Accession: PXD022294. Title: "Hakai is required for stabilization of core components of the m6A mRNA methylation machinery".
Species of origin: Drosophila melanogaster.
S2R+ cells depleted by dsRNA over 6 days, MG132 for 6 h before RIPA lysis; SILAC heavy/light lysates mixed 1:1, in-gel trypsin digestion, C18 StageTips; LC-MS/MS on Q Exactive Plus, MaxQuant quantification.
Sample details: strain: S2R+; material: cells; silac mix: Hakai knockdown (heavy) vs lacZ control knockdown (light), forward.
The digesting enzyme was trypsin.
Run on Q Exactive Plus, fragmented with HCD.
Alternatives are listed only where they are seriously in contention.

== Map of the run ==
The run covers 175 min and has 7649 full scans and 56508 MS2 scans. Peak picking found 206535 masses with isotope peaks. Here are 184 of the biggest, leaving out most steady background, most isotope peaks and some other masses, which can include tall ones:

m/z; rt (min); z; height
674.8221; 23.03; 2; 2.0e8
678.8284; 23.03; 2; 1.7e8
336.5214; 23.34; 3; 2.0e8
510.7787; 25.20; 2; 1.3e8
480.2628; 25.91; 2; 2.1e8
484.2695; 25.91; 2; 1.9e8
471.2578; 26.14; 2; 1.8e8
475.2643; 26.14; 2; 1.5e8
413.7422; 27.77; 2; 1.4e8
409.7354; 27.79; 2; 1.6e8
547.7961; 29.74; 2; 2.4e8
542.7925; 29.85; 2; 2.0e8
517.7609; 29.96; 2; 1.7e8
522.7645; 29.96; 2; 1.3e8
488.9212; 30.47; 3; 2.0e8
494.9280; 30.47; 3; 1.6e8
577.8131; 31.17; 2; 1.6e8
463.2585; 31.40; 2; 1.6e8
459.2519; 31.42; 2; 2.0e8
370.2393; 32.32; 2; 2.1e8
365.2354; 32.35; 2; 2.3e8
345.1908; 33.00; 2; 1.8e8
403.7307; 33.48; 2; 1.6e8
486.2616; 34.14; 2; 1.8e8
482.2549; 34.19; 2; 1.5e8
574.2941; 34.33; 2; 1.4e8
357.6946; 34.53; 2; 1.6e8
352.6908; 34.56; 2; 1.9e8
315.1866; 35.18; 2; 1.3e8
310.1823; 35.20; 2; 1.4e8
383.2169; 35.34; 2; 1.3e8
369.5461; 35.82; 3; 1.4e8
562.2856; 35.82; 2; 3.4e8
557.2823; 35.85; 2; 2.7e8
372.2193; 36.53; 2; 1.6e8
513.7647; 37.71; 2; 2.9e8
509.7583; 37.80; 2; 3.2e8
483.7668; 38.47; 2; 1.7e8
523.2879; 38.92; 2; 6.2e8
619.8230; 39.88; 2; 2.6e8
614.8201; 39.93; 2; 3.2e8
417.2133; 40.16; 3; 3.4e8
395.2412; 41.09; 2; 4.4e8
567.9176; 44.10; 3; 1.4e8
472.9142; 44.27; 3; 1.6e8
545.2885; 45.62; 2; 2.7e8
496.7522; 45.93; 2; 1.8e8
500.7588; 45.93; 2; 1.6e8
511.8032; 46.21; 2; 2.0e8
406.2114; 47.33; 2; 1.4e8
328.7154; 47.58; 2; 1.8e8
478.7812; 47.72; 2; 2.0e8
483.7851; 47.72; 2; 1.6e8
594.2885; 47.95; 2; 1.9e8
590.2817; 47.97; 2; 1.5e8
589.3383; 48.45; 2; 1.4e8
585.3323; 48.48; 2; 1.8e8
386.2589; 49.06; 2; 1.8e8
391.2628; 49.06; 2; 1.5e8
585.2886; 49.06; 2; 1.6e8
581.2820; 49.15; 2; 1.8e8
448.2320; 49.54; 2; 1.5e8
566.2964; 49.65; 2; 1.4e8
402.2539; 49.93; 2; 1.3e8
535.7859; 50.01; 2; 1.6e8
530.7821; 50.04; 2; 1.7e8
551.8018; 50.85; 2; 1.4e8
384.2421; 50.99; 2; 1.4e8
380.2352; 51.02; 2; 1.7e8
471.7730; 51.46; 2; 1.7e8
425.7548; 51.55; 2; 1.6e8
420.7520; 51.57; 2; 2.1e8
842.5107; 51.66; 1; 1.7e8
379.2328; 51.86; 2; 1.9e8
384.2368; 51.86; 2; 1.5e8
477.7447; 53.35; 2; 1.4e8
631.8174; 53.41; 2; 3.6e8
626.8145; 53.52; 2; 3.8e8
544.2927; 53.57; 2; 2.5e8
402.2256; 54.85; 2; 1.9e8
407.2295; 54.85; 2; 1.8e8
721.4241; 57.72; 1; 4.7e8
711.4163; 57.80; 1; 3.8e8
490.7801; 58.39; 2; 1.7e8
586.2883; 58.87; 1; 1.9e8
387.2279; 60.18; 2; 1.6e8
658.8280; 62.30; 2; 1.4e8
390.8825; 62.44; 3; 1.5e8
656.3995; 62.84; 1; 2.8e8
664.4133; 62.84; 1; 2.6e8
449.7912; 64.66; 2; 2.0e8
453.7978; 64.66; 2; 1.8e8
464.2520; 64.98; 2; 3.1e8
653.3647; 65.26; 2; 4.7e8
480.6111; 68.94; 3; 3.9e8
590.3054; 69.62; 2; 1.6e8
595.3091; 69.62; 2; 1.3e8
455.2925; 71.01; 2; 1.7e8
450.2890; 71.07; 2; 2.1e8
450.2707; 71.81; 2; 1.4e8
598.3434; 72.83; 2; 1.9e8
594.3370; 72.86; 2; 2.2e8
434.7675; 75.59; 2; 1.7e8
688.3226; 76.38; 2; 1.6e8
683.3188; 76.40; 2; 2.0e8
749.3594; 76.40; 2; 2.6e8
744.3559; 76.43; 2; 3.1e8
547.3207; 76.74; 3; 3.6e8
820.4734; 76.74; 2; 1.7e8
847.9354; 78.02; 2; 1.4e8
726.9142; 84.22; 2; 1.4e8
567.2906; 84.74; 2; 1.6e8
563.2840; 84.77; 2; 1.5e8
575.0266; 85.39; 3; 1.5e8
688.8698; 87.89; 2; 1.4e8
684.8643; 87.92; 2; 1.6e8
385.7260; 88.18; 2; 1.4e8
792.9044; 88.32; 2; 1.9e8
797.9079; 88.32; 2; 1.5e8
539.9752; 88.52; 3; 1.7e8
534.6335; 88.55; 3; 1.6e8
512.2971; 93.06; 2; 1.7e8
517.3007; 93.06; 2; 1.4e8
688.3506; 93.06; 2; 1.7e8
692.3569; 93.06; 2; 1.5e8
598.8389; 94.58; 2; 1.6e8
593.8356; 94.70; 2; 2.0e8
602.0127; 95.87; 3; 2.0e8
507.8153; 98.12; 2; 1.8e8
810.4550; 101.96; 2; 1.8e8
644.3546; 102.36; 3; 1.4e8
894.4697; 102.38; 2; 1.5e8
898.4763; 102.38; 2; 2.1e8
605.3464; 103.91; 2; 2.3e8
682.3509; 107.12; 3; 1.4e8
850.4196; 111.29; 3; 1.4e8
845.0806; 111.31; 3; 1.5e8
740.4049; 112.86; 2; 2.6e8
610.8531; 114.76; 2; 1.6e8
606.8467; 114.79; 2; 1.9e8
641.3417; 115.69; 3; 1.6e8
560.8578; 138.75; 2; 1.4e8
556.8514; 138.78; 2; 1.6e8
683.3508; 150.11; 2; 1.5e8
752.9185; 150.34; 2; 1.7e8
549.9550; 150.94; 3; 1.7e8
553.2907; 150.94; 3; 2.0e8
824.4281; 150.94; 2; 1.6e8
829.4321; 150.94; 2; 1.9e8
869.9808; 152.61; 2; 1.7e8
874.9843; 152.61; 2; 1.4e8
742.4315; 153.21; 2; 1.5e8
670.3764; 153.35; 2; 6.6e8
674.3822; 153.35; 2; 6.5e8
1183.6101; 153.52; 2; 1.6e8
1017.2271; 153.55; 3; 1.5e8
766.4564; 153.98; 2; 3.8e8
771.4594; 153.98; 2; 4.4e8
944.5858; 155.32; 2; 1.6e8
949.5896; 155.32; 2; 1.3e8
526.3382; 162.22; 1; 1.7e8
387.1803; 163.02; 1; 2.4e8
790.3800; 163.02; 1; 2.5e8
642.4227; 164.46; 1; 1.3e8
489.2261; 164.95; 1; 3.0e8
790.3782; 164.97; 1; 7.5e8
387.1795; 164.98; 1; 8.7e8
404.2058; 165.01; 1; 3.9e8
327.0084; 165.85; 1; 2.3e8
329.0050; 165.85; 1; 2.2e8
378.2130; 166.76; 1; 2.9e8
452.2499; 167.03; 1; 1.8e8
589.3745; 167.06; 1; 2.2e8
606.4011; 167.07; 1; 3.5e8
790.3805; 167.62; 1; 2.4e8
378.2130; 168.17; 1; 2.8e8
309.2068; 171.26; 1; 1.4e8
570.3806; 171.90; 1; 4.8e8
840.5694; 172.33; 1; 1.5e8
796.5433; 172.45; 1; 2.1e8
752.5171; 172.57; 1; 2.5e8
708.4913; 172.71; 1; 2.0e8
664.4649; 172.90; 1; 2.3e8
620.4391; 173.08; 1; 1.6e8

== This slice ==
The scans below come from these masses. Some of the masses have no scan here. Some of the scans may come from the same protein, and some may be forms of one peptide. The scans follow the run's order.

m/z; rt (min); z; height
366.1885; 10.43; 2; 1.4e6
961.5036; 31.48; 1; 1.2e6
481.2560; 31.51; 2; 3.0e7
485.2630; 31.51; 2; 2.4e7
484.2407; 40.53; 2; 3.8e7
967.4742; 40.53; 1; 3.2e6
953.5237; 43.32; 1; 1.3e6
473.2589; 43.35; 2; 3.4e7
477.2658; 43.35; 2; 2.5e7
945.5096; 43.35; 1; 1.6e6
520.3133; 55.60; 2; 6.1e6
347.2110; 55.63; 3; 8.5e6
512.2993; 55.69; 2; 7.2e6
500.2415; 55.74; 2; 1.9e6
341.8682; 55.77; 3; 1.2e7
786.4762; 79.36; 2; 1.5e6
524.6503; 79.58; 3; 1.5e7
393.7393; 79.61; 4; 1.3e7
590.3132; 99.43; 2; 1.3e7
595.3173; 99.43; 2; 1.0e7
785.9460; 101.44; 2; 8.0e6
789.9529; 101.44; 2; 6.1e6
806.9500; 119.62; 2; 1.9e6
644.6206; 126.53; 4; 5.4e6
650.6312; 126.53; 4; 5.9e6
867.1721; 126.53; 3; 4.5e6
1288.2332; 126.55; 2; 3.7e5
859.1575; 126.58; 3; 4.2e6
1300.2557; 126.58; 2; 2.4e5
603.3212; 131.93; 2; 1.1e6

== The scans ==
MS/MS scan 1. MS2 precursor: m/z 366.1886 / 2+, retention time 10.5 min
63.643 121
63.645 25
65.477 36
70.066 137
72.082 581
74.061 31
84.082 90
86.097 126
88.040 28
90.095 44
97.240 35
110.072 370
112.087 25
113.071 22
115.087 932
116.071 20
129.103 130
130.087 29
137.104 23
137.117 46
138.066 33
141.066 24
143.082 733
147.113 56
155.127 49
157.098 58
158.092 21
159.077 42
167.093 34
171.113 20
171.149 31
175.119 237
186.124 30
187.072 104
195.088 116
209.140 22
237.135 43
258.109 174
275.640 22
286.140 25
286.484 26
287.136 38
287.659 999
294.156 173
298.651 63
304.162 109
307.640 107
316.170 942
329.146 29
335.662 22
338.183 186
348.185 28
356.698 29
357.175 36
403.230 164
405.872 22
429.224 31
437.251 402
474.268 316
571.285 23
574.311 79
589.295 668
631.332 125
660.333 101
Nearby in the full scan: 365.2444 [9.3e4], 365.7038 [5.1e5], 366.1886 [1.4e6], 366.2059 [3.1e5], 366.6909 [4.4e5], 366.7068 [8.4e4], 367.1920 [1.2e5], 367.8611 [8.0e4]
Proposed sequence: AADAVER (prob. 99%)
Protein: Dipeptidase B, isoform A (Dip-B, Q9VFQ9)
Fragment annotation:
* 72.082 = immonium V
* 88.040 = immonium D
* 112.087 = immonium R-NH3
* 115.087 = a2
* 143.082 = b2
* 158.092 = y1-NH3
* 159.077 = int AD-CO
* 171.113 = int AV
* 175.119 = y1
* 187.072 = int AD
* 258.109 = b3
* 286.140 = int DAV
* 287.136 = y2-NH3
* 304.162 = y2
* 329.146 = b4
* 357.175 = int ADAV
* 403.230 = y3
* 474.268 = y4
* 571.285 = y5-H2O
* 589.295 = y5
* 660.333 = y6

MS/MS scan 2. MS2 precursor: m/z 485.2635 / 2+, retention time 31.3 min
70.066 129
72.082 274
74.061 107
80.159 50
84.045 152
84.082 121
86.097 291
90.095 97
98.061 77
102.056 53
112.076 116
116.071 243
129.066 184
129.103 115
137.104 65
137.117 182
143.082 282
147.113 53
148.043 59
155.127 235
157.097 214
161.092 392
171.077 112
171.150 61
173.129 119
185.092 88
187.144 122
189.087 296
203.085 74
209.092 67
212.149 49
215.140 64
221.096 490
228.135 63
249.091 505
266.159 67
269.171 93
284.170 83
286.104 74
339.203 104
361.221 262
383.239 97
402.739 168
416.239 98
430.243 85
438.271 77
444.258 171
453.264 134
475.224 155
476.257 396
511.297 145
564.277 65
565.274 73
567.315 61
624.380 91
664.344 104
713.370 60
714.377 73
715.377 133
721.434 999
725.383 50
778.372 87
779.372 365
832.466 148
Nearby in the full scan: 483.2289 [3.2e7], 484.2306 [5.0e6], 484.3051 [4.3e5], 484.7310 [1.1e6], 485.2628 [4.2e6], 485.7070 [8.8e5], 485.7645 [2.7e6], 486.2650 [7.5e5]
Proposed sequence: M[Oxidation]TPIQVEK[Label:13C(6)15N(2)] (prob. 99%)
Protein: Dipeptidase B, isoform A (Dip-B, Q9VFQ9)
Fragment annotation:
* 70.066 = immonium P
* 72.082 = immonium V
* 74.061 = immonium T
* 84.045 = immonium E-H2O
* 86.097 = immonium L/I
* 102.056 = immonium E
* 137.117 = y1-H2O
* 155.127 = y1
* 185.092 = b2-CH4SO
* 221.096 = a2
* 228.135 = int QV
* 249.091 = b2
* 266.159 = y2-H2O
* 284.170 = y2
* 339.203 = int PIQ
* 361.221 = y6++
* 383.239 = y3
* 402.739 = y7-H2O++
* 438.271 = int PIQV
* 453.264 = parent-CH4SO++
* 476.257 = parent-H2O++
* 511.297 = y4
* 567.315 = int PIQVE
* 624.380 = y5
* 721.434 = y6

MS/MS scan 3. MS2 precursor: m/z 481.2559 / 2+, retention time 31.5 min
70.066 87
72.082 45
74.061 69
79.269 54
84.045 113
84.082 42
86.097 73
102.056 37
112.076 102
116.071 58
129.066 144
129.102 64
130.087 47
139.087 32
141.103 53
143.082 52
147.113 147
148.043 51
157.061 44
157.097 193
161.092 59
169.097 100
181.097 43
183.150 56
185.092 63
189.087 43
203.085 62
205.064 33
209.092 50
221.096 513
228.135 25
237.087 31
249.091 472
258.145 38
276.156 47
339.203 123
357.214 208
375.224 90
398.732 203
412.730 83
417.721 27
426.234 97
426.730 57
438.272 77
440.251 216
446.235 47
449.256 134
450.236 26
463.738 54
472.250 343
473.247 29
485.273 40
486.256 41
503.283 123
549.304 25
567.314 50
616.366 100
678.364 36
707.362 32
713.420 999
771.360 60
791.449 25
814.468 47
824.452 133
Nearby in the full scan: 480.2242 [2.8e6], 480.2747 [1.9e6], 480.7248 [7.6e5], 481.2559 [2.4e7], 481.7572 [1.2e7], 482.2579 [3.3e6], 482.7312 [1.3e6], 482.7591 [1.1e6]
Relative to scan 2, the neutral mass is about 8.02 Da lighter. Recurring here: that scan's b2. Shifted by that mass: scan 2's y1 to 147.113, y2 to 276.156, y3 to 375.224, y4 to 503.283, y5 to 616.366.
Proposed sequence: M[Oxidation]TPIQVEK (prob. 99%)
Protein: Dipeptidase B, isoform A (Dip-B, Q9VFQ9)
Fragment annotation:
* 70.066 = immonium P
* 72.082 = immonium V
* 74.061 = immonium T
* 84.045 = immonium E-H2O
* 84.082 = immonium K-NH3
* 86.097 = immonium L/I
* 102.056 = immonium E
* 129.102 = y1-H2O
* 130.087 = y1-NH3
* 147.113 = y1
* 185.092 = b2-CH4SO
* 221.096 = a2
* 228.135 = int QV
* 249.091 = b2
* 258.145 = y2-H2O
* 276.156 = y2
* 339.203 = int PIQ
* 357.214 = y6++
* 375.224 = y3
* 398.732 = y7-H2O++
* 438.272 = int PIQV
* 440.251 = int TPIQ
* 449.256 = parent-CH4SO++
* 472.250 = parent-H2O++
* 485.273 = y4-H2O
* 486.256 = y4-NH3
* 503.283 = y4
* 567.314 = int PIQVE
* 616.366 = y5
* 713.420 = y6
* 814.468 = y7

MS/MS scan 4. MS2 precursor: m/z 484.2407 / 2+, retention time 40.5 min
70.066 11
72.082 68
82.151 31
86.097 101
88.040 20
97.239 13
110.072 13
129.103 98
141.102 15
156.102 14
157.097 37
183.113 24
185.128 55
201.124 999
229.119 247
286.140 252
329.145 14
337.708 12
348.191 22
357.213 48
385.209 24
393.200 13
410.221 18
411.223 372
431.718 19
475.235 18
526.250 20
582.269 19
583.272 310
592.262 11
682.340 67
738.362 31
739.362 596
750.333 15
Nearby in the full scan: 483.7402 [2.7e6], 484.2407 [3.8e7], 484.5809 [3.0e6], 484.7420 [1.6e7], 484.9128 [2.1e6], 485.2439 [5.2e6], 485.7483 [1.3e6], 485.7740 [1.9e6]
Proposed sequence: DIGVGDPER[Label:13C(6)15N(4)] (prob. 99%)
Protein: Dipeptidase B, isoform A (Dip-B, Q9VFQ9)
Fragment annotation:
* 70.066 = immonium P
* 72.082 = immonium V
* 86.097 = immonium L/I
* 88.040 = a1
* 129.103 = int GV-CO
* 157.097 = int GV
* 185.128 = y1
* 201.124 = a2
* 229.119 = b2
* 286.140 = b3
* 329.145 = int GVGD
* 357.213 = a4
* 385.209 = b4
* 411.223 = y3
* 475.235 = parent-H2O++
* 526.250 = y4
* 583.272 = y5
* 682.340 = y6
* 739.362 = y7

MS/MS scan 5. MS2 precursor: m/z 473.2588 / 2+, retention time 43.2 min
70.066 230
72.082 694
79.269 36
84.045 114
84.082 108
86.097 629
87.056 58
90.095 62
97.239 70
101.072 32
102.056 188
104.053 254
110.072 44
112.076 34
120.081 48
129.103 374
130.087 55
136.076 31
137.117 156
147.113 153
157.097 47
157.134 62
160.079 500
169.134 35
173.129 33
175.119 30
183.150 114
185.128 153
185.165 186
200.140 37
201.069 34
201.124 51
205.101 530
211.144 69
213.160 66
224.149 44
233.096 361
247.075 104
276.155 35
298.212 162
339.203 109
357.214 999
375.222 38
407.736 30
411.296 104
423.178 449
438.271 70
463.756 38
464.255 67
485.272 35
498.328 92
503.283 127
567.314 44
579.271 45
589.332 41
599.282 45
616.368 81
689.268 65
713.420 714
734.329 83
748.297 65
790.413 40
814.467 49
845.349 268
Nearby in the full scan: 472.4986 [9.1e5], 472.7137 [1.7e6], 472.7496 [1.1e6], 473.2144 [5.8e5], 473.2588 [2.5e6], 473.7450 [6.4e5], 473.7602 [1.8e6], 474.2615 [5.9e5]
Against scan 3, the neutral mass is about 15.99 Da lighter. Shared peaks include scan 3's y1, y2, y3, y4, y5, y6, y6++ and y7. Shifted by that mass: scan 3's b2 to 233.096.
Proposed sequence: MTPIQVEK (prob. 99%)
Protein: Dipeptidase B, isoform A (Dip-B, Q9VFQ9)
Fragment annotation:
* 70.066 = immonium P
* 72.082 = immonium V
* 84.045 = immonium E-H2O
* 84.082 = immonium K-NH3
* 86.097 = immonium L/I
* 101.072 = immonium Q
* 102.056 = immonium E
* 104.053 = immonium M
* 129.103 = y1-H2O
* 130.087 = y1-NH3
* 147.113 = y1
* 183.150 = int PI-CO
* 205.101 = a2
* 211.144 = int PI
* 233.096 = b2
* 276.155 = y2
* 339.203 = int PIQ
* 357.214 = y6++
* 375.222 = y3
* 407.736 = y7++
* 438.271 = int PIQV
* 464.255 = parent-H2O++
* 485.272 = y4-H2O
* 503.283 = y4
* 567.314 = int PIQVE
* 616.368 = y5
* 713.420 = y6
* 814.467 = y7

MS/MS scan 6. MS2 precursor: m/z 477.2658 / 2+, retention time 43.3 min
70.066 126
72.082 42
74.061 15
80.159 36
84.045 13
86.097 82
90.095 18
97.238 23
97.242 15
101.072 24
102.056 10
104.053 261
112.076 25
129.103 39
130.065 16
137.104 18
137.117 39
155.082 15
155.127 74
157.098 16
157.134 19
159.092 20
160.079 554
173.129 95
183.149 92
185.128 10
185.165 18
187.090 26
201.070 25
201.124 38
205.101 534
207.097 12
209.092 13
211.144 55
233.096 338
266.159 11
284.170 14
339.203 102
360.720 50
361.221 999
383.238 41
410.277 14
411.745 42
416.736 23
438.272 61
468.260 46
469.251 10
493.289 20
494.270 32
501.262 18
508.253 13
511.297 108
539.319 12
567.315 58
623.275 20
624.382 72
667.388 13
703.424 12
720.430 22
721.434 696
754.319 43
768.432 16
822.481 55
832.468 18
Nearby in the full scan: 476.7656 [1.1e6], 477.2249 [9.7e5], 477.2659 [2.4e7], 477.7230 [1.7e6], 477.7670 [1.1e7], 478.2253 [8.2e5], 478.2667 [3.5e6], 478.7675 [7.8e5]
Against scan 5, this peptide measures about 8.01 Da heavier. The peaks in common include scan 5's b2. Shifted by that mass: scan 5's y1 to 155.127, y2 to 284.170, y3 to 383.238, y4 to 511.297, y5 to 624.382.
Proposed sequence: MTPIQVEK[Label:13C(6)15N(2)] (prob. 99%)
Protein: Dipeptidase B, isoform A (Dip-B, Q9VFQ9)
Fragment annotation:
* 70.066 = immonium P
* 72.082 = immonium V
* 74.061 = immonium T
* 84.045 = immonium E-H2O
* 86.097 = immonium L/I
* 101.072 = immonium Q
* 102.056 = immonium E
* 104.053 = immonium M
* 137.117 = y1-H2O
* 155.127 = y1
* 183.149 = int PI-CO
* 205.101 = a2
* 211.144 = int PI
* 233.096 = b2
* 266.159 = y2-H2O
* 284.170 = y2
* 339.203 = int PIQ
* 361.221 = y6++
* 383.238 = y3
* 411.745 = y7++
* 438.272 = int PIQV
* 468.260 = parent-H2O++
* 493.289 = y4-H2O
* 494.270 = y4-NH3
* 511.297 = y4
* 567.315 = int PIQVE
* 624.382 = y5
* 703.424 = y6-H2O
* 721.434 = y6
* 822.481 = y7

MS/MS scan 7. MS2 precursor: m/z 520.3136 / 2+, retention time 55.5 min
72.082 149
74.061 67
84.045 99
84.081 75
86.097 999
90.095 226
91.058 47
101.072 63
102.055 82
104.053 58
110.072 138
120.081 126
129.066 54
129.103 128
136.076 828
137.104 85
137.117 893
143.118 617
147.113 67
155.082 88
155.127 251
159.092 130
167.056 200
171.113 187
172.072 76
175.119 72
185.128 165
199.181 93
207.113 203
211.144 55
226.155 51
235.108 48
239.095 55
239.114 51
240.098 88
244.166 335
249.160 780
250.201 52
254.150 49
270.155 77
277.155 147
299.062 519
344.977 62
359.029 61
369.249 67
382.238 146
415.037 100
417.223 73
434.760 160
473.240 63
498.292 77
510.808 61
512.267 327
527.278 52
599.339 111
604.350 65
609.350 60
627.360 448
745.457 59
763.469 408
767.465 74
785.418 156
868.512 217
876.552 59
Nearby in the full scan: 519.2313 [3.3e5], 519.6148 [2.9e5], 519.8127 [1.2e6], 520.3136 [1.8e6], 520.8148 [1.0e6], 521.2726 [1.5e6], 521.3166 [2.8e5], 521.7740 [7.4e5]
Proposed sequence: YIK[Label:13C(6)15N(2)]PLFDK[Label:13C(6)15N(2)] (prob. 99%)
Protein: Dipeptidase B, isoform A (Dip-B, Q9VFQ9)
Fragment annotation:
* 86.097 = immonium L/I
* 120.081 = immonium F
* 136.076 = immonium Y
* 137.117 = y1-H2O
* 155.127 = y1
* 249.160 = a2
* 270.155 = y2
* 277.155 = b2
* 382.238 = y6++
* 417.223 = y3
* 473.240 = int PLFD
* 609.350 = y5-H2O
* 627.360 = y5
* 745.457 = y6-H2O
* 763.469 = y6
* 876.552 = y7

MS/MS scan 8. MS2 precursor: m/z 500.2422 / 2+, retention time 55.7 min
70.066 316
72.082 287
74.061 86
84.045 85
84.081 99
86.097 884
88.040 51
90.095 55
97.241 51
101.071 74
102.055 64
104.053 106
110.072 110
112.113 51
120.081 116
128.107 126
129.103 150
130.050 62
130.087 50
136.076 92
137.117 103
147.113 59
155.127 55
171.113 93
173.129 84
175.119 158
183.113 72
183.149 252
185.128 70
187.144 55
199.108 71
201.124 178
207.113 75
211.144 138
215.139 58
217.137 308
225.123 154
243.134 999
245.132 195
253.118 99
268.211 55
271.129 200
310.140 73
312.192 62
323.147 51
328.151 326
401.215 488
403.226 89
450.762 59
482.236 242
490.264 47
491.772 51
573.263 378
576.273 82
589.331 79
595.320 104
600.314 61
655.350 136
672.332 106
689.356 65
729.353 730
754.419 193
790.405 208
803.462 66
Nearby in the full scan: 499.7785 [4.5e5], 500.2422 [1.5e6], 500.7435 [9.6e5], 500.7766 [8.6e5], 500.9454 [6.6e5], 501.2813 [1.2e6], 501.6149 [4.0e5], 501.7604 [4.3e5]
Proposed sequence: [Acetyl]-DIGVGDPER (prob. 65%)
Protein: Dipeptidase B, isoform A (Dip-B, Q9VFQ9), if the peptide is right
Fragment annotation:
* 70.066 = immonium P
* 72.082 = immonium V
* 84.045 = immonium E-H2O
* 86.097 = immonium L/I
* 88.040 = immonium D
* 102.055 = immonium E
* 130.050 = a1
* 171.113 = int IG
* 175.119 = y1
* 243.134 = a2
* 253.118 = b2-H2O
* 271.129 = b2
* 310.140 = b3-H2O
* 328.151 = b3
* 401.215 = y3
* 573.263 = y5
* 672.332 = y6
* 729.353 = y7

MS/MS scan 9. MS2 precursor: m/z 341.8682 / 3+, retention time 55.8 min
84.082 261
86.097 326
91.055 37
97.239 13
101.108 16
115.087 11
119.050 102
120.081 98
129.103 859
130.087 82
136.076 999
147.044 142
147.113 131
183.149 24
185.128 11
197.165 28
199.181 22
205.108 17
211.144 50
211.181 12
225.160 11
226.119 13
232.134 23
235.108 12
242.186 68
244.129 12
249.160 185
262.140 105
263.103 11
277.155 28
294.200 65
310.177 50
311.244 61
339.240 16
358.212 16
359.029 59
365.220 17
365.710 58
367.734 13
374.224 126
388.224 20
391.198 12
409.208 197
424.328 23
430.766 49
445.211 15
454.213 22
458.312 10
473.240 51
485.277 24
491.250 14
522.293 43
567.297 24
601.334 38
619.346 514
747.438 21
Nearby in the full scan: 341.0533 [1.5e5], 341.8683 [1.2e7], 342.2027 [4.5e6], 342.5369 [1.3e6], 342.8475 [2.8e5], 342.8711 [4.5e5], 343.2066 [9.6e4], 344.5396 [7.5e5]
Relative to scan 7, this peptide measures about 16.03 Da lighter. The peaks in common include scan 7's b2. Moved by the same mass, divided by the ion's charge: scan 7's y6 to 747.438, y6++ to 374.224.
Proposed sequence: YIKPLFDK (prob. 99%)
Protein: Dipeptidase B, isoform A (Dip-B, Q9VFQ9)
Fragment annotation:
* 84.082 = immonium K-NH3
* 86.097 = immonium L/I
* 101.108 = immonium K
* 120.081 = immonium F
* 129.103 = y1-H2O
* 130.087 = y1-NH3
* 136.076 = immonium Y
* 147.113 = y1
* 183.149 = int PL-CO
* 205.108 = y3++
* 211.144 = int PL
* 235.108 = int FD-CO
* 242.186 = int IK
* 244.129 = y2-H2O
* 249.160 = a2
* 262.140 = y2
* 263.103 = int FD
* 277.155 = b2
* 310.177 = y5++
* 339.240 = int IKP
* 358.212 = int PLF
* 365.220 = y6-H2O++
* 365.710 = y6-NH3++
* 374.224 = y6++
* 388.224 = b3-NH3
* 391.198 = y3-H2O
* 409.208 = y3
* 430.766 = y7++
* 473.240 = int PLFD
* 485.277 = b4-NH3
* 522.293 = y4
* 601.334 = y5-H2O
* 619.346 = y5
* 747.438 = y6

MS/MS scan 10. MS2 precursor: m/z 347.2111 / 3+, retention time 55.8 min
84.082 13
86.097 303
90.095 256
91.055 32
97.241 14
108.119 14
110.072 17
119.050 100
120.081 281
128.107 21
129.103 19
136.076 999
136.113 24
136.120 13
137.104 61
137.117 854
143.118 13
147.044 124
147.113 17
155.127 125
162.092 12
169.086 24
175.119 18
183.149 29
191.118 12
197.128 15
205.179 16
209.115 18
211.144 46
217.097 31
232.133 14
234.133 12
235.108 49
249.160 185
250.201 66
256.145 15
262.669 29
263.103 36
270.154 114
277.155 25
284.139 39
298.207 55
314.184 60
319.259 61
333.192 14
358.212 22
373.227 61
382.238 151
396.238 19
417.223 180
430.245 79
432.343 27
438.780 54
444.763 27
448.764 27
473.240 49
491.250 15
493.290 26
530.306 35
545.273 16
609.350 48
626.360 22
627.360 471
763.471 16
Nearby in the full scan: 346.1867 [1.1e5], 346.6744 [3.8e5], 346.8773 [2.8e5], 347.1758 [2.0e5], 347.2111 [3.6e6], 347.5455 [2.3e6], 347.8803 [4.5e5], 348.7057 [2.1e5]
Same neutral mass as scan 7, at another charge and at about the same time. The peaks in common include scan 7's b2, y1, y2, y3, y5, y6 and y6++.
Proposed sequence: YIK[Label:13C(6)15N(2)]PLFDK[Label:13C(6)15N(2)] (prob. 99%)
Protein: Dipeptidase B, isoform A (Dip-B, Q9VFQ9)
Fragment annotation:
* 86.097 = immonium L/I
* 120.081 = immonium F
* 136.076 = immonium Y
* 137.117 = y1-H2O
* 155.127 = y1
* 183.149 = int PL-CO
* 209.115 = y3++
* 211.144 = int PL
* 235.108 = int FD-CO
* 249.160 = a2
* 250.201 = int IK[Label:13C(6)15N(2)]
* 263.103 = int FD
* 270.154 = y2
* 277.155 = b2
* 314.184 = y5++
* 358.212 = int PLF
* 382.238 = y6++
* 396.238 = b3-NH3
* 417.223 = y3
* 438.780 = y7++
* 473.240 = int PLFD
* 493.290 = b4-NH3
* 530.306 = y4
* 609.350 = y5-H2O
* 627.360 = y5
* 763.471 = y6

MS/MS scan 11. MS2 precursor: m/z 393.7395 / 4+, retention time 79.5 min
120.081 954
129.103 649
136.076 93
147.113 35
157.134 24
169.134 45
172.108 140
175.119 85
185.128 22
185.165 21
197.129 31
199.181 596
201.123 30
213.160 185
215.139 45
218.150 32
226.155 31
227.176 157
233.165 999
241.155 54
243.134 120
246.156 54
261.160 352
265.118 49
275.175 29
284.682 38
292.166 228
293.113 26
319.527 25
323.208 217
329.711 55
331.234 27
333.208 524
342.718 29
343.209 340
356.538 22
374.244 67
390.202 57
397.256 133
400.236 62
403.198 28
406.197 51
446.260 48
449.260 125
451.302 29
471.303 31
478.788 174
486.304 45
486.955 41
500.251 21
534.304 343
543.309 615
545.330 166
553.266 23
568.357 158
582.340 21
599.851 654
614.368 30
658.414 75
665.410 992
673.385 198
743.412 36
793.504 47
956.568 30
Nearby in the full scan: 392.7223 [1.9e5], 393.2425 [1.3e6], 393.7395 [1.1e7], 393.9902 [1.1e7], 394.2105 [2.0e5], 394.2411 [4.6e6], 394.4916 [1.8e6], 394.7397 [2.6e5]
Proposed sequence: IIFLEYKPPKPAR (prob. 99%)
Protein: Dipeptidase B, isoform A (Dip-B, Q9VFQ9)
Fragment annotation:
* 120.081 = immonium F
* 136.076 = immonium Y
* 172.108 = y3++
* 175.119 = y1
* 199.181 = a2
* 215.139 = int LE-CO
* 226.155 = int KP
* 227.176 = b2
* 233.165 = int IF-CO
* 243.134 = int LE
* 246.156 = y2
* 261.160 = int IF
* 265.118 = int EY-CO
* 284.682 = y5++
* 292.166 = int YK
* 293.113 = int EY
* 319.527 = y8+++
* 323.208 = int KPP
* 333.208 = y6++
* 343.209 = y3
* 374.244 = b3
* 390.202 = int FLE
* 397.256 = y7++
* 400.236 = y10+++
* 406.197 = int LEY
* 449.260 = y11+++
* 451.302 = int KPPK
* 471.303 = y4
* 478.788 = y8++
* 486.955 = y12+++
* 534.304 = y9-H2O++
* 543.309 = y9++
* 553.266 = int FLEY
* 568.357 = y5
* 599.851 = y10++
* 665.410 = y6
* 673.385 = y11++
* 793.504 = y7
* 956.568 = y8

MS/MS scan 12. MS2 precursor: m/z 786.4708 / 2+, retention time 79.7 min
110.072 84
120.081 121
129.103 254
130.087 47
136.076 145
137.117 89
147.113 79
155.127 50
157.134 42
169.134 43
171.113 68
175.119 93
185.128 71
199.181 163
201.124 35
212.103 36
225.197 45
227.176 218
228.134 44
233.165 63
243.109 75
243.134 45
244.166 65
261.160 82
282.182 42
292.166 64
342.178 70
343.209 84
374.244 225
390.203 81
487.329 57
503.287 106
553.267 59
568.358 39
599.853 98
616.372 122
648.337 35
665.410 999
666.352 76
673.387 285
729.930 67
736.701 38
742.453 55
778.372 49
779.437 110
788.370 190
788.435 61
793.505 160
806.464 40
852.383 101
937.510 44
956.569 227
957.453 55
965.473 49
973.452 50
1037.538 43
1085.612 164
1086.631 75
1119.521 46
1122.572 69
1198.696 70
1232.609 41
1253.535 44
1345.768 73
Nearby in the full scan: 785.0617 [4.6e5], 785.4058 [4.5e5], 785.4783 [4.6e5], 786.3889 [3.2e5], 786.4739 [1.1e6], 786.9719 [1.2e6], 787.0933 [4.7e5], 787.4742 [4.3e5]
Same neutral mass as scan 11, in a different charge state and at about the same time. Recurring here: scan 11's y1, y3, y5, y6, y7, y8, y10++ and y11++.
Proposed sequence: IIFLEYKPPKPAR (prob. 99%)
Protein: Dipeptidase B, isoform A (Dip-B, Q9VFQ9)
Fragment annotation:
* 120.081 = immonium F
* 136.076 = immonium Y
* 175.119 = y1
* 199.181 = a2
* 227.176 = b2
* 233.165 = int IF-CO
* 243.134 = int LE
* 261.160 = int IF
* 292.166 = int YK
* 343.209 = y3
* 374.244 = b3
* 390.203 = int FLE
* 487.329 = b4
* 503.287 = int IFLE
* 553.267 = int FLEY
* 568.358 = y5
* 599.853 = y10++
* 616.372 = b5
* 665.410 = y6
* 673.387 = y11++
* 729.930 = y12++
* 779.437 = b6
* 793.505 = y7
* 956.569 = y8
* 1085.612 = y9
* 1198.696 = y10
* 1345.768 = y11

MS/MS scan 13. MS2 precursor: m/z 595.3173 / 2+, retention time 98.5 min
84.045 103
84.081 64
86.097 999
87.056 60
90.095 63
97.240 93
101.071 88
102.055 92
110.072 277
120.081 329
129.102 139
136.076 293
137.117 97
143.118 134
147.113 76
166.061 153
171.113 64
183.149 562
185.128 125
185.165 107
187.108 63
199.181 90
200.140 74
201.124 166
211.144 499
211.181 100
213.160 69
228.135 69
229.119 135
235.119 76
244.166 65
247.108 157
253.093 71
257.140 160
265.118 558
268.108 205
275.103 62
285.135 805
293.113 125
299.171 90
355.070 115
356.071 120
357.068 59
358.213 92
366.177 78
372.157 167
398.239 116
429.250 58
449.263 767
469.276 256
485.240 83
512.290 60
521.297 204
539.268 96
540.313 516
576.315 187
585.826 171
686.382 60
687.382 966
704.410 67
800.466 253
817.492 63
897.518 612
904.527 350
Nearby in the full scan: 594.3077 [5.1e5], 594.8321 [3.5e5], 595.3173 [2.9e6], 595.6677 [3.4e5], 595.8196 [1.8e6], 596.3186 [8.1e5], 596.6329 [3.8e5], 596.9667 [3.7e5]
Proposed sequence: EYPLFAAVNR[Label:13C(6)15N(4)] (prob. 99%)
Protein: Dipeptidase B, isoform A (Dip-B, Q9VFQ9)
Fragment annotation:
* 84.045 = immonium E-H2O
* 86.097 = immonium L/I
* 87.056 = immonium N
* 102.055 = a1
* 120.081 = immonium F
* 136.076 = immonium Y
* 143.118 = int AV-CO
* 171.113 = int AV
* 183.149 = int PL-CO
* 185.128 = y1
* 211.144 = int PL
* 265.118 = a2
* 275.103 = b2-H2O
* 293.113 = b2
* 299.171 = y2
* 358.213 = int PLF
* 372.157 = b3-H2O
* 398.239 = y3
* 429.250 = int PLFA
* 449.263 = y8++
* 469.276 = y4
* 485.240 = b4-H2O
* 540.313 = y5
* 687.382 = y6
* 800.466 = y7
* 897.518 = y8

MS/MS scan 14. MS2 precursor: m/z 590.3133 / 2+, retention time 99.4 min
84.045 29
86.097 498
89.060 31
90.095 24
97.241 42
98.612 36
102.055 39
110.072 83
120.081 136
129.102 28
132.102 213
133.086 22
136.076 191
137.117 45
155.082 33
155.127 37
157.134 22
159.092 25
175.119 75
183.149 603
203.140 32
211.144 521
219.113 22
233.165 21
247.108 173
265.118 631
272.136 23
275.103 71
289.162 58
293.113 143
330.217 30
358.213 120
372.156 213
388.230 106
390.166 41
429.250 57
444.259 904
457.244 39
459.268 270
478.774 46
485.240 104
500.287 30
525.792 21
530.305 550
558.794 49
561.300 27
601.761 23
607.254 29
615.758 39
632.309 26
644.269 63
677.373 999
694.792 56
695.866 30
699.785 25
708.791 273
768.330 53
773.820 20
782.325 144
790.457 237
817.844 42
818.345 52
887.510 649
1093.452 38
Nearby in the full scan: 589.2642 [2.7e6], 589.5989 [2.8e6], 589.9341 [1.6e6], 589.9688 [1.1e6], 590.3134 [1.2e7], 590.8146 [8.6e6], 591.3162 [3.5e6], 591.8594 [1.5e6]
Against scan 13, the neutral mass is about 10.01 Da lighter. Shared peaks include that scan's b2. Moved by the same mass: scan 13's y1 to 175.119, y2 to 289.162, y3 to 388.230, y4 to 459.268, y5 to 530.305.
Proposed sequence: EYPLFAAVNR (prob. 99%)
Protein: Dipeptidase B, isoform A (Dip-B, Q9VFQ9)
Fragment annotation:
* 84.045 = immonium E-H2O
* 86.097 = immonium L/I
* 102.055 = a1
* 120.081 = immonium F
* 136.076 = immonium Y
* 175.119 = y1
* 183.149 = int PL-CO
* 211.144 = int PL
* 219.113 = int FA
* 265.118 = a2
* 272.136 = y2-NH3
* 275.103 = b2-H2O
* 289.162 = y2
* 293.113 = b2
* 358.213 = int PLF
* 372.156 = b3-H2O
* 388.230 = y3
* 390.166 = b3
* 429.250 = int PLFA
* 444.259 = y8++
* 459.268 = y4
* 485.240 = b4-H2O
* 500.287 = int PLFAA
* 525.792 = y9++
* 530.305 = y5
* 632.309 = b5-H2O
* 677.373 = y6
* 790.457 = y7
* 887.510 = y8

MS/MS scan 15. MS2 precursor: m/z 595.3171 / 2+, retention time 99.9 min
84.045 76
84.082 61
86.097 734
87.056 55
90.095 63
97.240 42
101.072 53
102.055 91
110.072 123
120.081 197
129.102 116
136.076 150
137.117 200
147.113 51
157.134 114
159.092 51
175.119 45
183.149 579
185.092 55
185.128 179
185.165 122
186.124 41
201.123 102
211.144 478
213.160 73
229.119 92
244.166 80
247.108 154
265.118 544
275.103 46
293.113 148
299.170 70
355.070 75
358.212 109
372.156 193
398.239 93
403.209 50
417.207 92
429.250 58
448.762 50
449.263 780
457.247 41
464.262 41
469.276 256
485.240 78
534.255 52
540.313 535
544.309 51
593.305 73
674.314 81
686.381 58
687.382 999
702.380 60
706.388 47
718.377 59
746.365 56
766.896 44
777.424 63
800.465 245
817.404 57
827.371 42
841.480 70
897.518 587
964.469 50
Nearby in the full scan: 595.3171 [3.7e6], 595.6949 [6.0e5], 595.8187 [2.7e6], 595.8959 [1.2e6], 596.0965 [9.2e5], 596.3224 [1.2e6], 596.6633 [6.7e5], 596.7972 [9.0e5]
Same precursor as scan 13. Recurring here: scan 13's y2, y3, y4, y5, y6, y7, y8 and y8++.
Proposed sequence: EYPLFAAVNR[Label:13C(6)15N(4)] (prob. 99%)
Protein: Dipeptidase B, isoform A (Dip-B, Q9VFQ9)
Fragment annotation:
* 84.045 = immonium E-H2O
* 86.097 = immonium L/I
* 87.056 = immonium N
* 102.055 = a1
* 120.081 = immonium F
* 136.076 = immonium Y
* 183.149 = int PL-CO
* 185.128 = y1
* 211.144 = int PL
* 265.118 = a2
* 275.103 = b2-H2O
* 293.113 = b2
* 299.170 = y2
* 358.212 = int PLF
* 372.156 = b3-H2O
* 398.239 = y3
* 429.250 = int PLFA
* 449.263 = y8++
* 469.276 = y4
* 485.240 = b4-H2O
* 540.313 = y5
* 687.382 = y6
* 800.465 = y7
* 897.518 = y8

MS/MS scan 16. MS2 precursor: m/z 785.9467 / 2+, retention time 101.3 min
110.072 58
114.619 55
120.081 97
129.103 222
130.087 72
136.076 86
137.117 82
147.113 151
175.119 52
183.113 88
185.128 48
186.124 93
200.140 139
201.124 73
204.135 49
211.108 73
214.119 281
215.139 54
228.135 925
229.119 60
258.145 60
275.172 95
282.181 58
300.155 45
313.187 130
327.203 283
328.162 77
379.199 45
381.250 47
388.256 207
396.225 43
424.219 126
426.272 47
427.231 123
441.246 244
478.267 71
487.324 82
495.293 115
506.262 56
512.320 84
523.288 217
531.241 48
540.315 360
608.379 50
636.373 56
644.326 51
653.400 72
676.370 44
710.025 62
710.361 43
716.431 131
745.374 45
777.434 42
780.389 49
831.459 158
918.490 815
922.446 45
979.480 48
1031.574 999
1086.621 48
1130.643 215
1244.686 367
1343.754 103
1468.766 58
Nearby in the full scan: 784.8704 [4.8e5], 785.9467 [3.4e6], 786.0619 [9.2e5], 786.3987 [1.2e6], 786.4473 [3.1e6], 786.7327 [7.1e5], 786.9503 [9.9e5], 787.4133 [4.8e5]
Proposed sequence: LNVNVISDTQVLQK (prob. 99%)
Protein: Dipeptidase B, isoform A (Dip-B, Q9VFQ9)
Fragment annotation:
* 129.103 = y1-H2O
* 130.087 = y1-NH3
* 147.113 = y1
* 183.113 = int IS-H2O
* 186.124 = int NV-CO
* 200.140 = a2
* 201.124 = int IS
* 211.108 = b2-NH3
* 214.119 = int NV
* 228.135 = b2
* 258.145 = y2-NH3
* 275.172 = y2
* 313.187 = int VNV
* 327.203 = b3
* 328.162 = int NVN
* 388.256 = y3
* 424.219 = b4-NH3
* 426.272 = int VNVI
* 427.231 = int NVNV
* 441.246 = b4
* 487.324 = y4
* 512.320 = a5
* 523.288 = b5-NH3
* 540.315 = b5
* 636.373 = b6-NH3
* 653.400 = b6
* 716.431 = y6
* 777.434 = parent-NH3++
* 831.459 = y7
* 918.490 = y8
* 1031.574 = y9
* 1130.643 = y10
* 1244.686 = y11
* 1343.754 = y12

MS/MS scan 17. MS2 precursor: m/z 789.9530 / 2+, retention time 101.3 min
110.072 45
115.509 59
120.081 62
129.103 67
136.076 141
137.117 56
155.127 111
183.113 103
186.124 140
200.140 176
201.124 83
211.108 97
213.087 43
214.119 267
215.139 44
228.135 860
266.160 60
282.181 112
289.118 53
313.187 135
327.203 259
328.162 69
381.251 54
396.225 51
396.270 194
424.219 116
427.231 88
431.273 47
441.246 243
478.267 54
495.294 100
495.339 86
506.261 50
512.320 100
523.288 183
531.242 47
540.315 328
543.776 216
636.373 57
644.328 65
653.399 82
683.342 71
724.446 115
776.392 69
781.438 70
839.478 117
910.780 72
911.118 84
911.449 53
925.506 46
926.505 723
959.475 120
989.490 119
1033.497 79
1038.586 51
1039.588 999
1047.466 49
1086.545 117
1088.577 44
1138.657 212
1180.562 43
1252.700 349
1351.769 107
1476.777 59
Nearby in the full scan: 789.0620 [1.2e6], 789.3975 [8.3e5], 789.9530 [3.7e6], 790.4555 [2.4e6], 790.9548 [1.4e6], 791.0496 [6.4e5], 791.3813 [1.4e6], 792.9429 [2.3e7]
Compared with scan 16, this peptide measures about 8.01 Da heavier. The peaks in common include that scan's b2, b3, b4, b5 and b6. Moved by the same mass: that scan's y1 to 155.127, y3 to 396.270, y4 to 495.339, y6 to 724.446, y7 to 839.478.
Proposed sequence: LNVNVISDTQVLQK[Label:13C(6)15N(2)] (prob. 99%)
Protein: Dipeptidase B, isoform A (Dip-B, Q9VFQ9)
Fragment annotation:
* 137.117 = y1-H2O
* 155.127 = y1
* 183.113 = int IS-H2O
* 186.124 = int NV-CO
* 200.140 = a2
* 201.124 = int IS
* 211.108 = b2-NH3
* 214.119 = int NV
* 228.135 = b2
* 266.160 = y2-NH3
* 313.187 = int VNV
* 327.203 = b3
* 328.162 = int NVN
* 396.270 = y3
* 424.219 = b4-NH3
* 427.231 = int NVNV
* 441.246 = b4
* 495.339 = y4
* 512.320 = a5
* 523.288 = b5-NH3
* 540.315 = b5
* 636.373 = b6-NH3
* 653.399 = b6
* 724.446 = y6
* 781.438 = parent-NH3++
* 839.478 = y7
* 926.505 = y8
* 1039.588 = y9
* 1138.657 = y10
* 1252.700 = y11
* 1351.769 = y12

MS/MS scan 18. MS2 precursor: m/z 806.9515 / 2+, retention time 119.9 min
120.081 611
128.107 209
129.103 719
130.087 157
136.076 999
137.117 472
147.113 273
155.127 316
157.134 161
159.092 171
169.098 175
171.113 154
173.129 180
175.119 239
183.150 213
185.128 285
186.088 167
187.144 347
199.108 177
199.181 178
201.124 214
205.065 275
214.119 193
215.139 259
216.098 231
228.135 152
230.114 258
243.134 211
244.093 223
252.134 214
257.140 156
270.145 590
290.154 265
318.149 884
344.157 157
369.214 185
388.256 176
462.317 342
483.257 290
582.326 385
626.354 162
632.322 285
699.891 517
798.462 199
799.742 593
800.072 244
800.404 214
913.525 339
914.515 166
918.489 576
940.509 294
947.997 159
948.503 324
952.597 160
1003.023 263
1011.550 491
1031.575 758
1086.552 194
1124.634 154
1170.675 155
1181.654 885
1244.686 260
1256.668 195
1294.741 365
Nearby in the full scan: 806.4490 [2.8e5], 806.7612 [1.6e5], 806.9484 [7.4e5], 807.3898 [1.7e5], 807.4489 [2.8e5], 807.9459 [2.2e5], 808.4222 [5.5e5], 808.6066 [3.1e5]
Relative to scan 16, the neutral mass is about 42.01 Da heavier. Recurring here: that scan's y1, y3, y8, y9 and y11. Shifted by that mass: scan 16's b2 to 270.145, b3 to 369.214, b4 to 483.257, b5 to 582.326.
Proposed sequence: [Acetyl]-LNVNVISDTQVLQK (prob. 85%)
Protein: Dipeptidase B, isoform A (Dip-B, Q9VFQ9)
Fragment annotation:
* 128.107 = a1
* 129.103 = y1-H2O
* 130.087 = y1-NH3
* 147.113 = y1
* 252.134 = b2-H2O
* 270.145 = b2
* 369.214 = b3
* 388.256 = y3
* 483.257 = b4
* 582.326 = b5
* 918.489 = y8
* 1031.575 = y9
* 1244.686 = y11

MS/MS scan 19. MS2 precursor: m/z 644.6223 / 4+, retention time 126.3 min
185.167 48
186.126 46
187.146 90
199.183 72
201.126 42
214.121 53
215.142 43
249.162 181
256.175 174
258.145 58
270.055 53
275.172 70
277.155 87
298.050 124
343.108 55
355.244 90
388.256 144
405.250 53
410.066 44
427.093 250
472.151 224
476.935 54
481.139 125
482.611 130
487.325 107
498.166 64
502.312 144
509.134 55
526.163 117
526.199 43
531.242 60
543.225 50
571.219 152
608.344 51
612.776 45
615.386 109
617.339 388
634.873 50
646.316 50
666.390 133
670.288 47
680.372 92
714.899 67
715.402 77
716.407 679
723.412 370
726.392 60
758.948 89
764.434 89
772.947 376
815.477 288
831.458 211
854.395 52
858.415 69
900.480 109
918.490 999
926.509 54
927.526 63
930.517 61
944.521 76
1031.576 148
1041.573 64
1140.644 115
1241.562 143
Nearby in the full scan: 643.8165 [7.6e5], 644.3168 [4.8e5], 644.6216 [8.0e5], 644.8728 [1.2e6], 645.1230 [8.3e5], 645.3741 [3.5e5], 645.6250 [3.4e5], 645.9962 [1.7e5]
Relative to scan 16, the neutral mass is about 1004.58 Da heavier. Shared peaks include that scan's y2, y3, y4, y7, y8 and y9.
Proposed sequence: YIKPLFDKLNVNVISDTQVLQK (prob. 99%)
Protein: Dipeptidase B, isoform A (Dip-B, Q9VFQ9)
Fragment annotation:
* 186.126 = int NV-CO
* 214.121 = int NV
* 249.162 = a2
* 258.145 = y2-NH3
* 275.172 = y2
* 277.155 = b2
* 388.256 = y3
* 405.250 = b3
* 482.611 = b12+++
* 487.325 = y4
* 608.344 = b10-NH3++
* 615.386 = b5
* 666.390 = b11++
* 714.899 = b12-NH3++
* 715.402 = b12-NH3++ 13C
* 723.412 = b12++
* 764.434 = b13-NH3++
* 772.947 = b13++
* 831.458 = y7
* 900.480 = y8-H2O
* 918.490 = y8
* 930.517 = b16++
* 1031.576 = y9

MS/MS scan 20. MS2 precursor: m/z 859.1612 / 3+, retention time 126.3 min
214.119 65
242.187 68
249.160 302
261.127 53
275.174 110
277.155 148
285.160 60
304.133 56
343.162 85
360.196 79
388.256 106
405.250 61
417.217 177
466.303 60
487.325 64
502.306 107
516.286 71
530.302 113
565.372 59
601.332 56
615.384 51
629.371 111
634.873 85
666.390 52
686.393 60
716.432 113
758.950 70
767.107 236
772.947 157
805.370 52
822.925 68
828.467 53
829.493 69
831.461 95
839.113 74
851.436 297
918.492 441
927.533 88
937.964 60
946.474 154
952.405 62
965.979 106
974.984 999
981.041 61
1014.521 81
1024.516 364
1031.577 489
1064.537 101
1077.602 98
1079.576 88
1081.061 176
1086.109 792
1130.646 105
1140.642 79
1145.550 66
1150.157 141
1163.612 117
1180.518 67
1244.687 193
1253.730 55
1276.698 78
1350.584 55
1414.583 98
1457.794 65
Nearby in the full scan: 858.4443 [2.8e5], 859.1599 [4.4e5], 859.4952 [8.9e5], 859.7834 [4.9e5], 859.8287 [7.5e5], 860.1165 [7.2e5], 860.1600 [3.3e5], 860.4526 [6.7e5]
The same neutral mass as scan 19, at another charge and at about the same time. Recurring here: scan 19's b11++, b13++, y2, y3, y4, y7, y8 and y9.
Proposed sequence: YIKPLFDKLNVNVISDTQVLQK (prob. 99%)
Protein: Dipeptidase B, isoform A (Dip-B, Q9VFQ9)
Fragment annotation:
* 214.119 = int NV
* 242.187 = int IK
* 249.160 = a2
* 275.174 = y2
* 277.155 = b2
* 388.256 = y3
* 405.250 = b3
* 487.325 = y4
* 502.306 = b4
* 516.286 = y9++
* 601.332 = int PLFDK
* 615.384 = b5
* 666.390 = b11++
* 716.432 = y6
* 767.107 = y20+++
* 772.947 = b13++
* 829.493 = b14++
* 831.461 = y7
* 918.492 = y8
* 981.041 = b17++
* 1031.577 = y9
* 1077.602 = y19-NH3++
* 1086.109 = y19++
* 1130.646 = y10
* 1150.157 = y20++
* 1244.687 = y11
* 1457.794 = y13

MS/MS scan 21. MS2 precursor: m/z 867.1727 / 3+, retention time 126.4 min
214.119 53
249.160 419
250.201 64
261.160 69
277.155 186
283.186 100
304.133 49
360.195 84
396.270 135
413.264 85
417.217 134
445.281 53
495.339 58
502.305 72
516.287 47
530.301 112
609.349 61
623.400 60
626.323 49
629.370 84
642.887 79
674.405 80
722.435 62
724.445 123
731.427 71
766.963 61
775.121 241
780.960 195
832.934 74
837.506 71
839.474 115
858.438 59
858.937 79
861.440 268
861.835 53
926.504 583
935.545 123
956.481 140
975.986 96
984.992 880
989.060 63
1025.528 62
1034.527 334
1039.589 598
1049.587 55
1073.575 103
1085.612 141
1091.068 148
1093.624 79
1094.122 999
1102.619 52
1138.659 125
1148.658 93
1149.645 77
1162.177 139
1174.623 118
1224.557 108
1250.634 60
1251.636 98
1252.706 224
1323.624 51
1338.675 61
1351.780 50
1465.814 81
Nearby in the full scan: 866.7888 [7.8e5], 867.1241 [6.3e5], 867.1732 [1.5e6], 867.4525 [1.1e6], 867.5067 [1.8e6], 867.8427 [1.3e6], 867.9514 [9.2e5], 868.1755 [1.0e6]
Compared with scan 20, the neutral mass is about 24.03 Da heavier. The peaks in common include scan 20's b2. Shifted by that mass, divided by the ion's charge: that scan's y20++ to 1162.177, y20+++ to 775.121.
Proposed sequence: YIK[Label:13C(6)15N(2)]PLFDK[Label:13C(6)15N(2)]LNVNVISDTQVLQK[Label:13C(6)15N(2)] (prob. 99%)
Protein: Dipeptidase B, isoform A (Dip-B, Q9VFQ9)
Fragment annotation:
* 214.119 = int NV
* 249.160 = a2
* 250.201 = int IK[Label:13C(6)15N(2)]
* 261.160 = int LF
* 277.155 = b2
* 283.186 = y2
* 396.270 = y3
* 413.264 = b3
* 495.339 = y4
* 502.305 = b8-H2O++
* 609.349 = int PLFDK[Label:13C(6)15N(2)]
* 623.400 = b5
* 674.405 = b11++
* 722.435 = int PLFDK[Label:13C(6)15N(2)]L
* 724.445 = y6
* 731.427 = b12++
* 775.121 = y20+++
* 780.960 = b13++
* 837.506 = b14++
* 839.474 = y7
* 926.504 = y8
* 989.060 = b17++
* 1039.589 = y9
* 1085.612 = y19-NH3++
* 1093.624 = b19-H2O++
* 1094.122 = y19++
* 1102.619 = b19++
* 1138.659 = y10
* 1162.177 = y20++
* 1252.706 = y11
* 1351.780 = y12
* 1465.814 = y13

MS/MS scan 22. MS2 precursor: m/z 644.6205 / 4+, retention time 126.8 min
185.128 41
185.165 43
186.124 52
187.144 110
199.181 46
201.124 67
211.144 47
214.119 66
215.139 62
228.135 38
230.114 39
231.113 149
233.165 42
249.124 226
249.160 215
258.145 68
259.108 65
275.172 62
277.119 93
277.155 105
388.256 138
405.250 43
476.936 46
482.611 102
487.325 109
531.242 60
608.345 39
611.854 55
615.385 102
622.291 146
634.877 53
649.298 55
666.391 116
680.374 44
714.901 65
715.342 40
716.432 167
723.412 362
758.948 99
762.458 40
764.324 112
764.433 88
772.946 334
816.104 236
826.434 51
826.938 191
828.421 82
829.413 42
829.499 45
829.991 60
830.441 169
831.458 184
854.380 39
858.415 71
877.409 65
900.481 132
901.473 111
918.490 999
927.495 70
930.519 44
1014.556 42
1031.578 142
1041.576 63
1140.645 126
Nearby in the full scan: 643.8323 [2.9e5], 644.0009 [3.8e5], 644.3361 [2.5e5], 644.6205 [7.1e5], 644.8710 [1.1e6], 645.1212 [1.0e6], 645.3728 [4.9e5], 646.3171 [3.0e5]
The same precursor as scan 19 and at about the same time. Recurring here: that scan's b13++, b16++, y2, y3, y4, y7, y8 and y9.
Proposed sequence: YIKPLFDKLNVNVISDTQVLQK (prob. 99%)
Protein: Dipeptidase B, isoform A (Dip-B, Q9VFQ9)
Fragment annotation:
* 186.124 = int NV-CO
* 201.124 = int IS
* 211.144 = int PL
* 214.119 = int NV
* 228.135 = int LN
* 230.114 = int TQ
* 249.160 = a2
* 258.145 = y2-NH3
* 275.172 = y2
* 277.155 = b2
* 388.256 = y3
* 405.250 = b3
* 482.611 = b12+++
* 487.325 = y4
* 608.345 = b10-NH3++
* 615.385 = b5
* 666.391 = b11++
* 714.901 = b12-NH3++
* 716.432 = y6
* 723.412 = b12++
* 762.458 = b6
* 764.433 = b13-NH3++
* 772.946 = b13++
* 831.458 = y7
* 900.481 = y8-H2O
* 918.490 = y8
* 930.519 = b16++
* 1014.556 = y9-NH3
* 1031.578 = y9

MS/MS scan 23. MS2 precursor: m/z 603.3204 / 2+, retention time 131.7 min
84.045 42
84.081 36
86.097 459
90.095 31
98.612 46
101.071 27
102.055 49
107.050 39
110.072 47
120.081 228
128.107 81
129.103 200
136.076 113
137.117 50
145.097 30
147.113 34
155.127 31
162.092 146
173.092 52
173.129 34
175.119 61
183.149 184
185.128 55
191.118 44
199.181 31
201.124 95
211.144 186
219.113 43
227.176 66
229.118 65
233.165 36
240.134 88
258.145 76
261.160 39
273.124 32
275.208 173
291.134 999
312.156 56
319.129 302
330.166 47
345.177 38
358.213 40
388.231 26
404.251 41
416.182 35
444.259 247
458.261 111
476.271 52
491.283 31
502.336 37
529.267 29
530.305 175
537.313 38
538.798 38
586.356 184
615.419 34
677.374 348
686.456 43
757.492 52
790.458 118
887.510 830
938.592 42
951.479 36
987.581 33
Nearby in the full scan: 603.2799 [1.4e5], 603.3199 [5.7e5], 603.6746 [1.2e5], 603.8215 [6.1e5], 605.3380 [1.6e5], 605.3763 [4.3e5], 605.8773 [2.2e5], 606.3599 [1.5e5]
Against scan 14, the neutral mass is about 26.01 Da heavier. Recurring here: that scan's y1, y3, y5, y6, y7, y8 and y8++. Shifted by that mass: that scan's b2 to 319.129, b3 to 416.182.
Proposed sequence: [Delta:H(2)C(2)]-EYPLFAAVNR (prob. 75%)
Protein: Dipeptidase B, isoform A (Dip-B, Q9VFQ9), if the peptide is right
Fragment annotation:
* 84.045 = immonium E-H2O
* 86.097 = immonium L/I
* 102.055 = immonium E
* 120.081 = immonium F
* 136.076 = immonium Y
* 175.119 = y1
* 183.149 = int PL-CO
* 191.118 = int FA-CO
* 211.144 = int PL
* 219.113 = int FA
* 233.165 = int LF-CO
* 261.160 = int LF
* 291.134 = a2
* 319.129 = b2
* 358.213 = int PLF
* 388.231 = y3
* 416.182 = b3
* 444.259 = y8++
* 529.267 = b4
* 530.305 = y5
* 677.374 = y6
* 790.458 = y7
* 887.510 = y8

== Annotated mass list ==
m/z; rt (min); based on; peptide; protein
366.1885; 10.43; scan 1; AADAVER; Dip-B
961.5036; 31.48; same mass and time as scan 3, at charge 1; M[Oxidation]TPIQVEK; Dip-B
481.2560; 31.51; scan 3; M[Oxidation]TPIQVEK; Dip-B
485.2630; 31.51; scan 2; M[Oxidation]TPIQVEK[Label:13C(6)15N(2)]; Dip-B
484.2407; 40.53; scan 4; DIGVGDPER[Label:13C(6)15N(4)]; Dip-B
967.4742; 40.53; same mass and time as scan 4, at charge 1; DIGVGDPER[Label:13C(6)15N(4)]; Dip-B
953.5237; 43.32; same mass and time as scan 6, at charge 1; MTPIQVEK[Label:13C(6)15N(2)]; Dip-B
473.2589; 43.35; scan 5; MTPIQVEK; Dip-B
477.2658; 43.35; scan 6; MTPIQVEK[Label:13C(6)15N(2)]; Dip-B
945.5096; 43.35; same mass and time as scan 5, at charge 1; MTPIQVEK; Dip-B
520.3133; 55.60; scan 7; YIK[Label:13C(6)15N(2)]PLFDK[Label:13C(6)15N(2)]; Dip-B
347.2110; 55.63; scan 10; YIK[Label:13C(6)15N(2)]PLFDK[Label:13C(6)15N(2)]; Dip-B
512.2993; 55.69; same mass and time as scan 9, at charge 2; YIKPLFDK; Dip-B
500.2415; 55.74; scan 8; [Acetyl]-DIGVGDPER (uncertain); Dip-B, if the peptide is right
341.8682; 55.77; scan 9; YIKPLFDK; Dip-B
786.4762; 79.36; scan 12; IIFLEYKPPKPAR; Dip-B
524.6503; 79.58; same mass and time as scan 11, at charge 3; IIFLEYKPPKPAR; Dip-B
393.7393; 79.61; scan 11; IIFLEYKPPKPAR; Dip-B
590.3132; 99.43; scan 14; EYPLFAAVNR; Dip-B
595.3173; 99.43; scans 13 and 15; EYPLFAAVNR[Label:13C(6)15N(4)]; Dip-B
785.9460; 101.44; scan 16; LNVNVISDTQVLQK; Dip-B
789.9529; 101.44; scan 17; LNVNVISDTQVLQK[Label:13C(6)15N(2)]; Dip-B
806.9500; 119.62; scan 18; [Acetyl]-LNVNVISDTQVLQK; Dip-B
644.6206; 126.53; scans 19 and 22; YIKPLFDKLNVNVISDTQVLQK; Dip-B
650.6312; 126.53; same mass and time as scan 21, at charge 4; YIK[Label:13C(6)15N(2)]PLFDK[Label:13C(6)15N(2)]LNVNVISDTQVLQK[Label:13C(6)15N(2)]; Dip-B
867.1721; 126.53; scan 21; YIK[Label:13C(6)15N(2)]PLFDK[Label:13C(6)15N(2)]LNVNVISDTQVLQK[Label:13C(6)15N(2)]; Dip-B
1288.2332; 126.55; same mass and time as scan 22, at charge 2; YIKPLFDKLNVNVISDTQVLQK; Dip-B
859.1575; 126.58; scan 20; YIKPLFDKLNVNVISDTQVLQK; Dip-B
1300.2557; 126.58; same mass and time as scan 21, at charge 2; YIK[Label:13C(6)15N(2)]PLFDK[Label:13C(6)15N(2)]LNVNVISDTQVLQK[Label:13C(6)15N(2)]; Dip-B
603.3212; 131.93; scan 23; [Delta:H(2)C(2)]-EYPLFAAVNR (uncertain); Dip-B, if the peptide is right

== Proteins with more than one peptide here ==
- Scans 1, 2, 3, 4, 5, 6, 7, 9, 10, 11, 12, 13, 14, 15, 16, 17, 18, 19, 20, 21 and 22: 8 peptides of Dipeptidase B, isoform A (Dip-B, Q9VFQ9). These scans cover residues 176-231 and 236-248 of its 508 residues. Scans 8 and 23 may belong here too.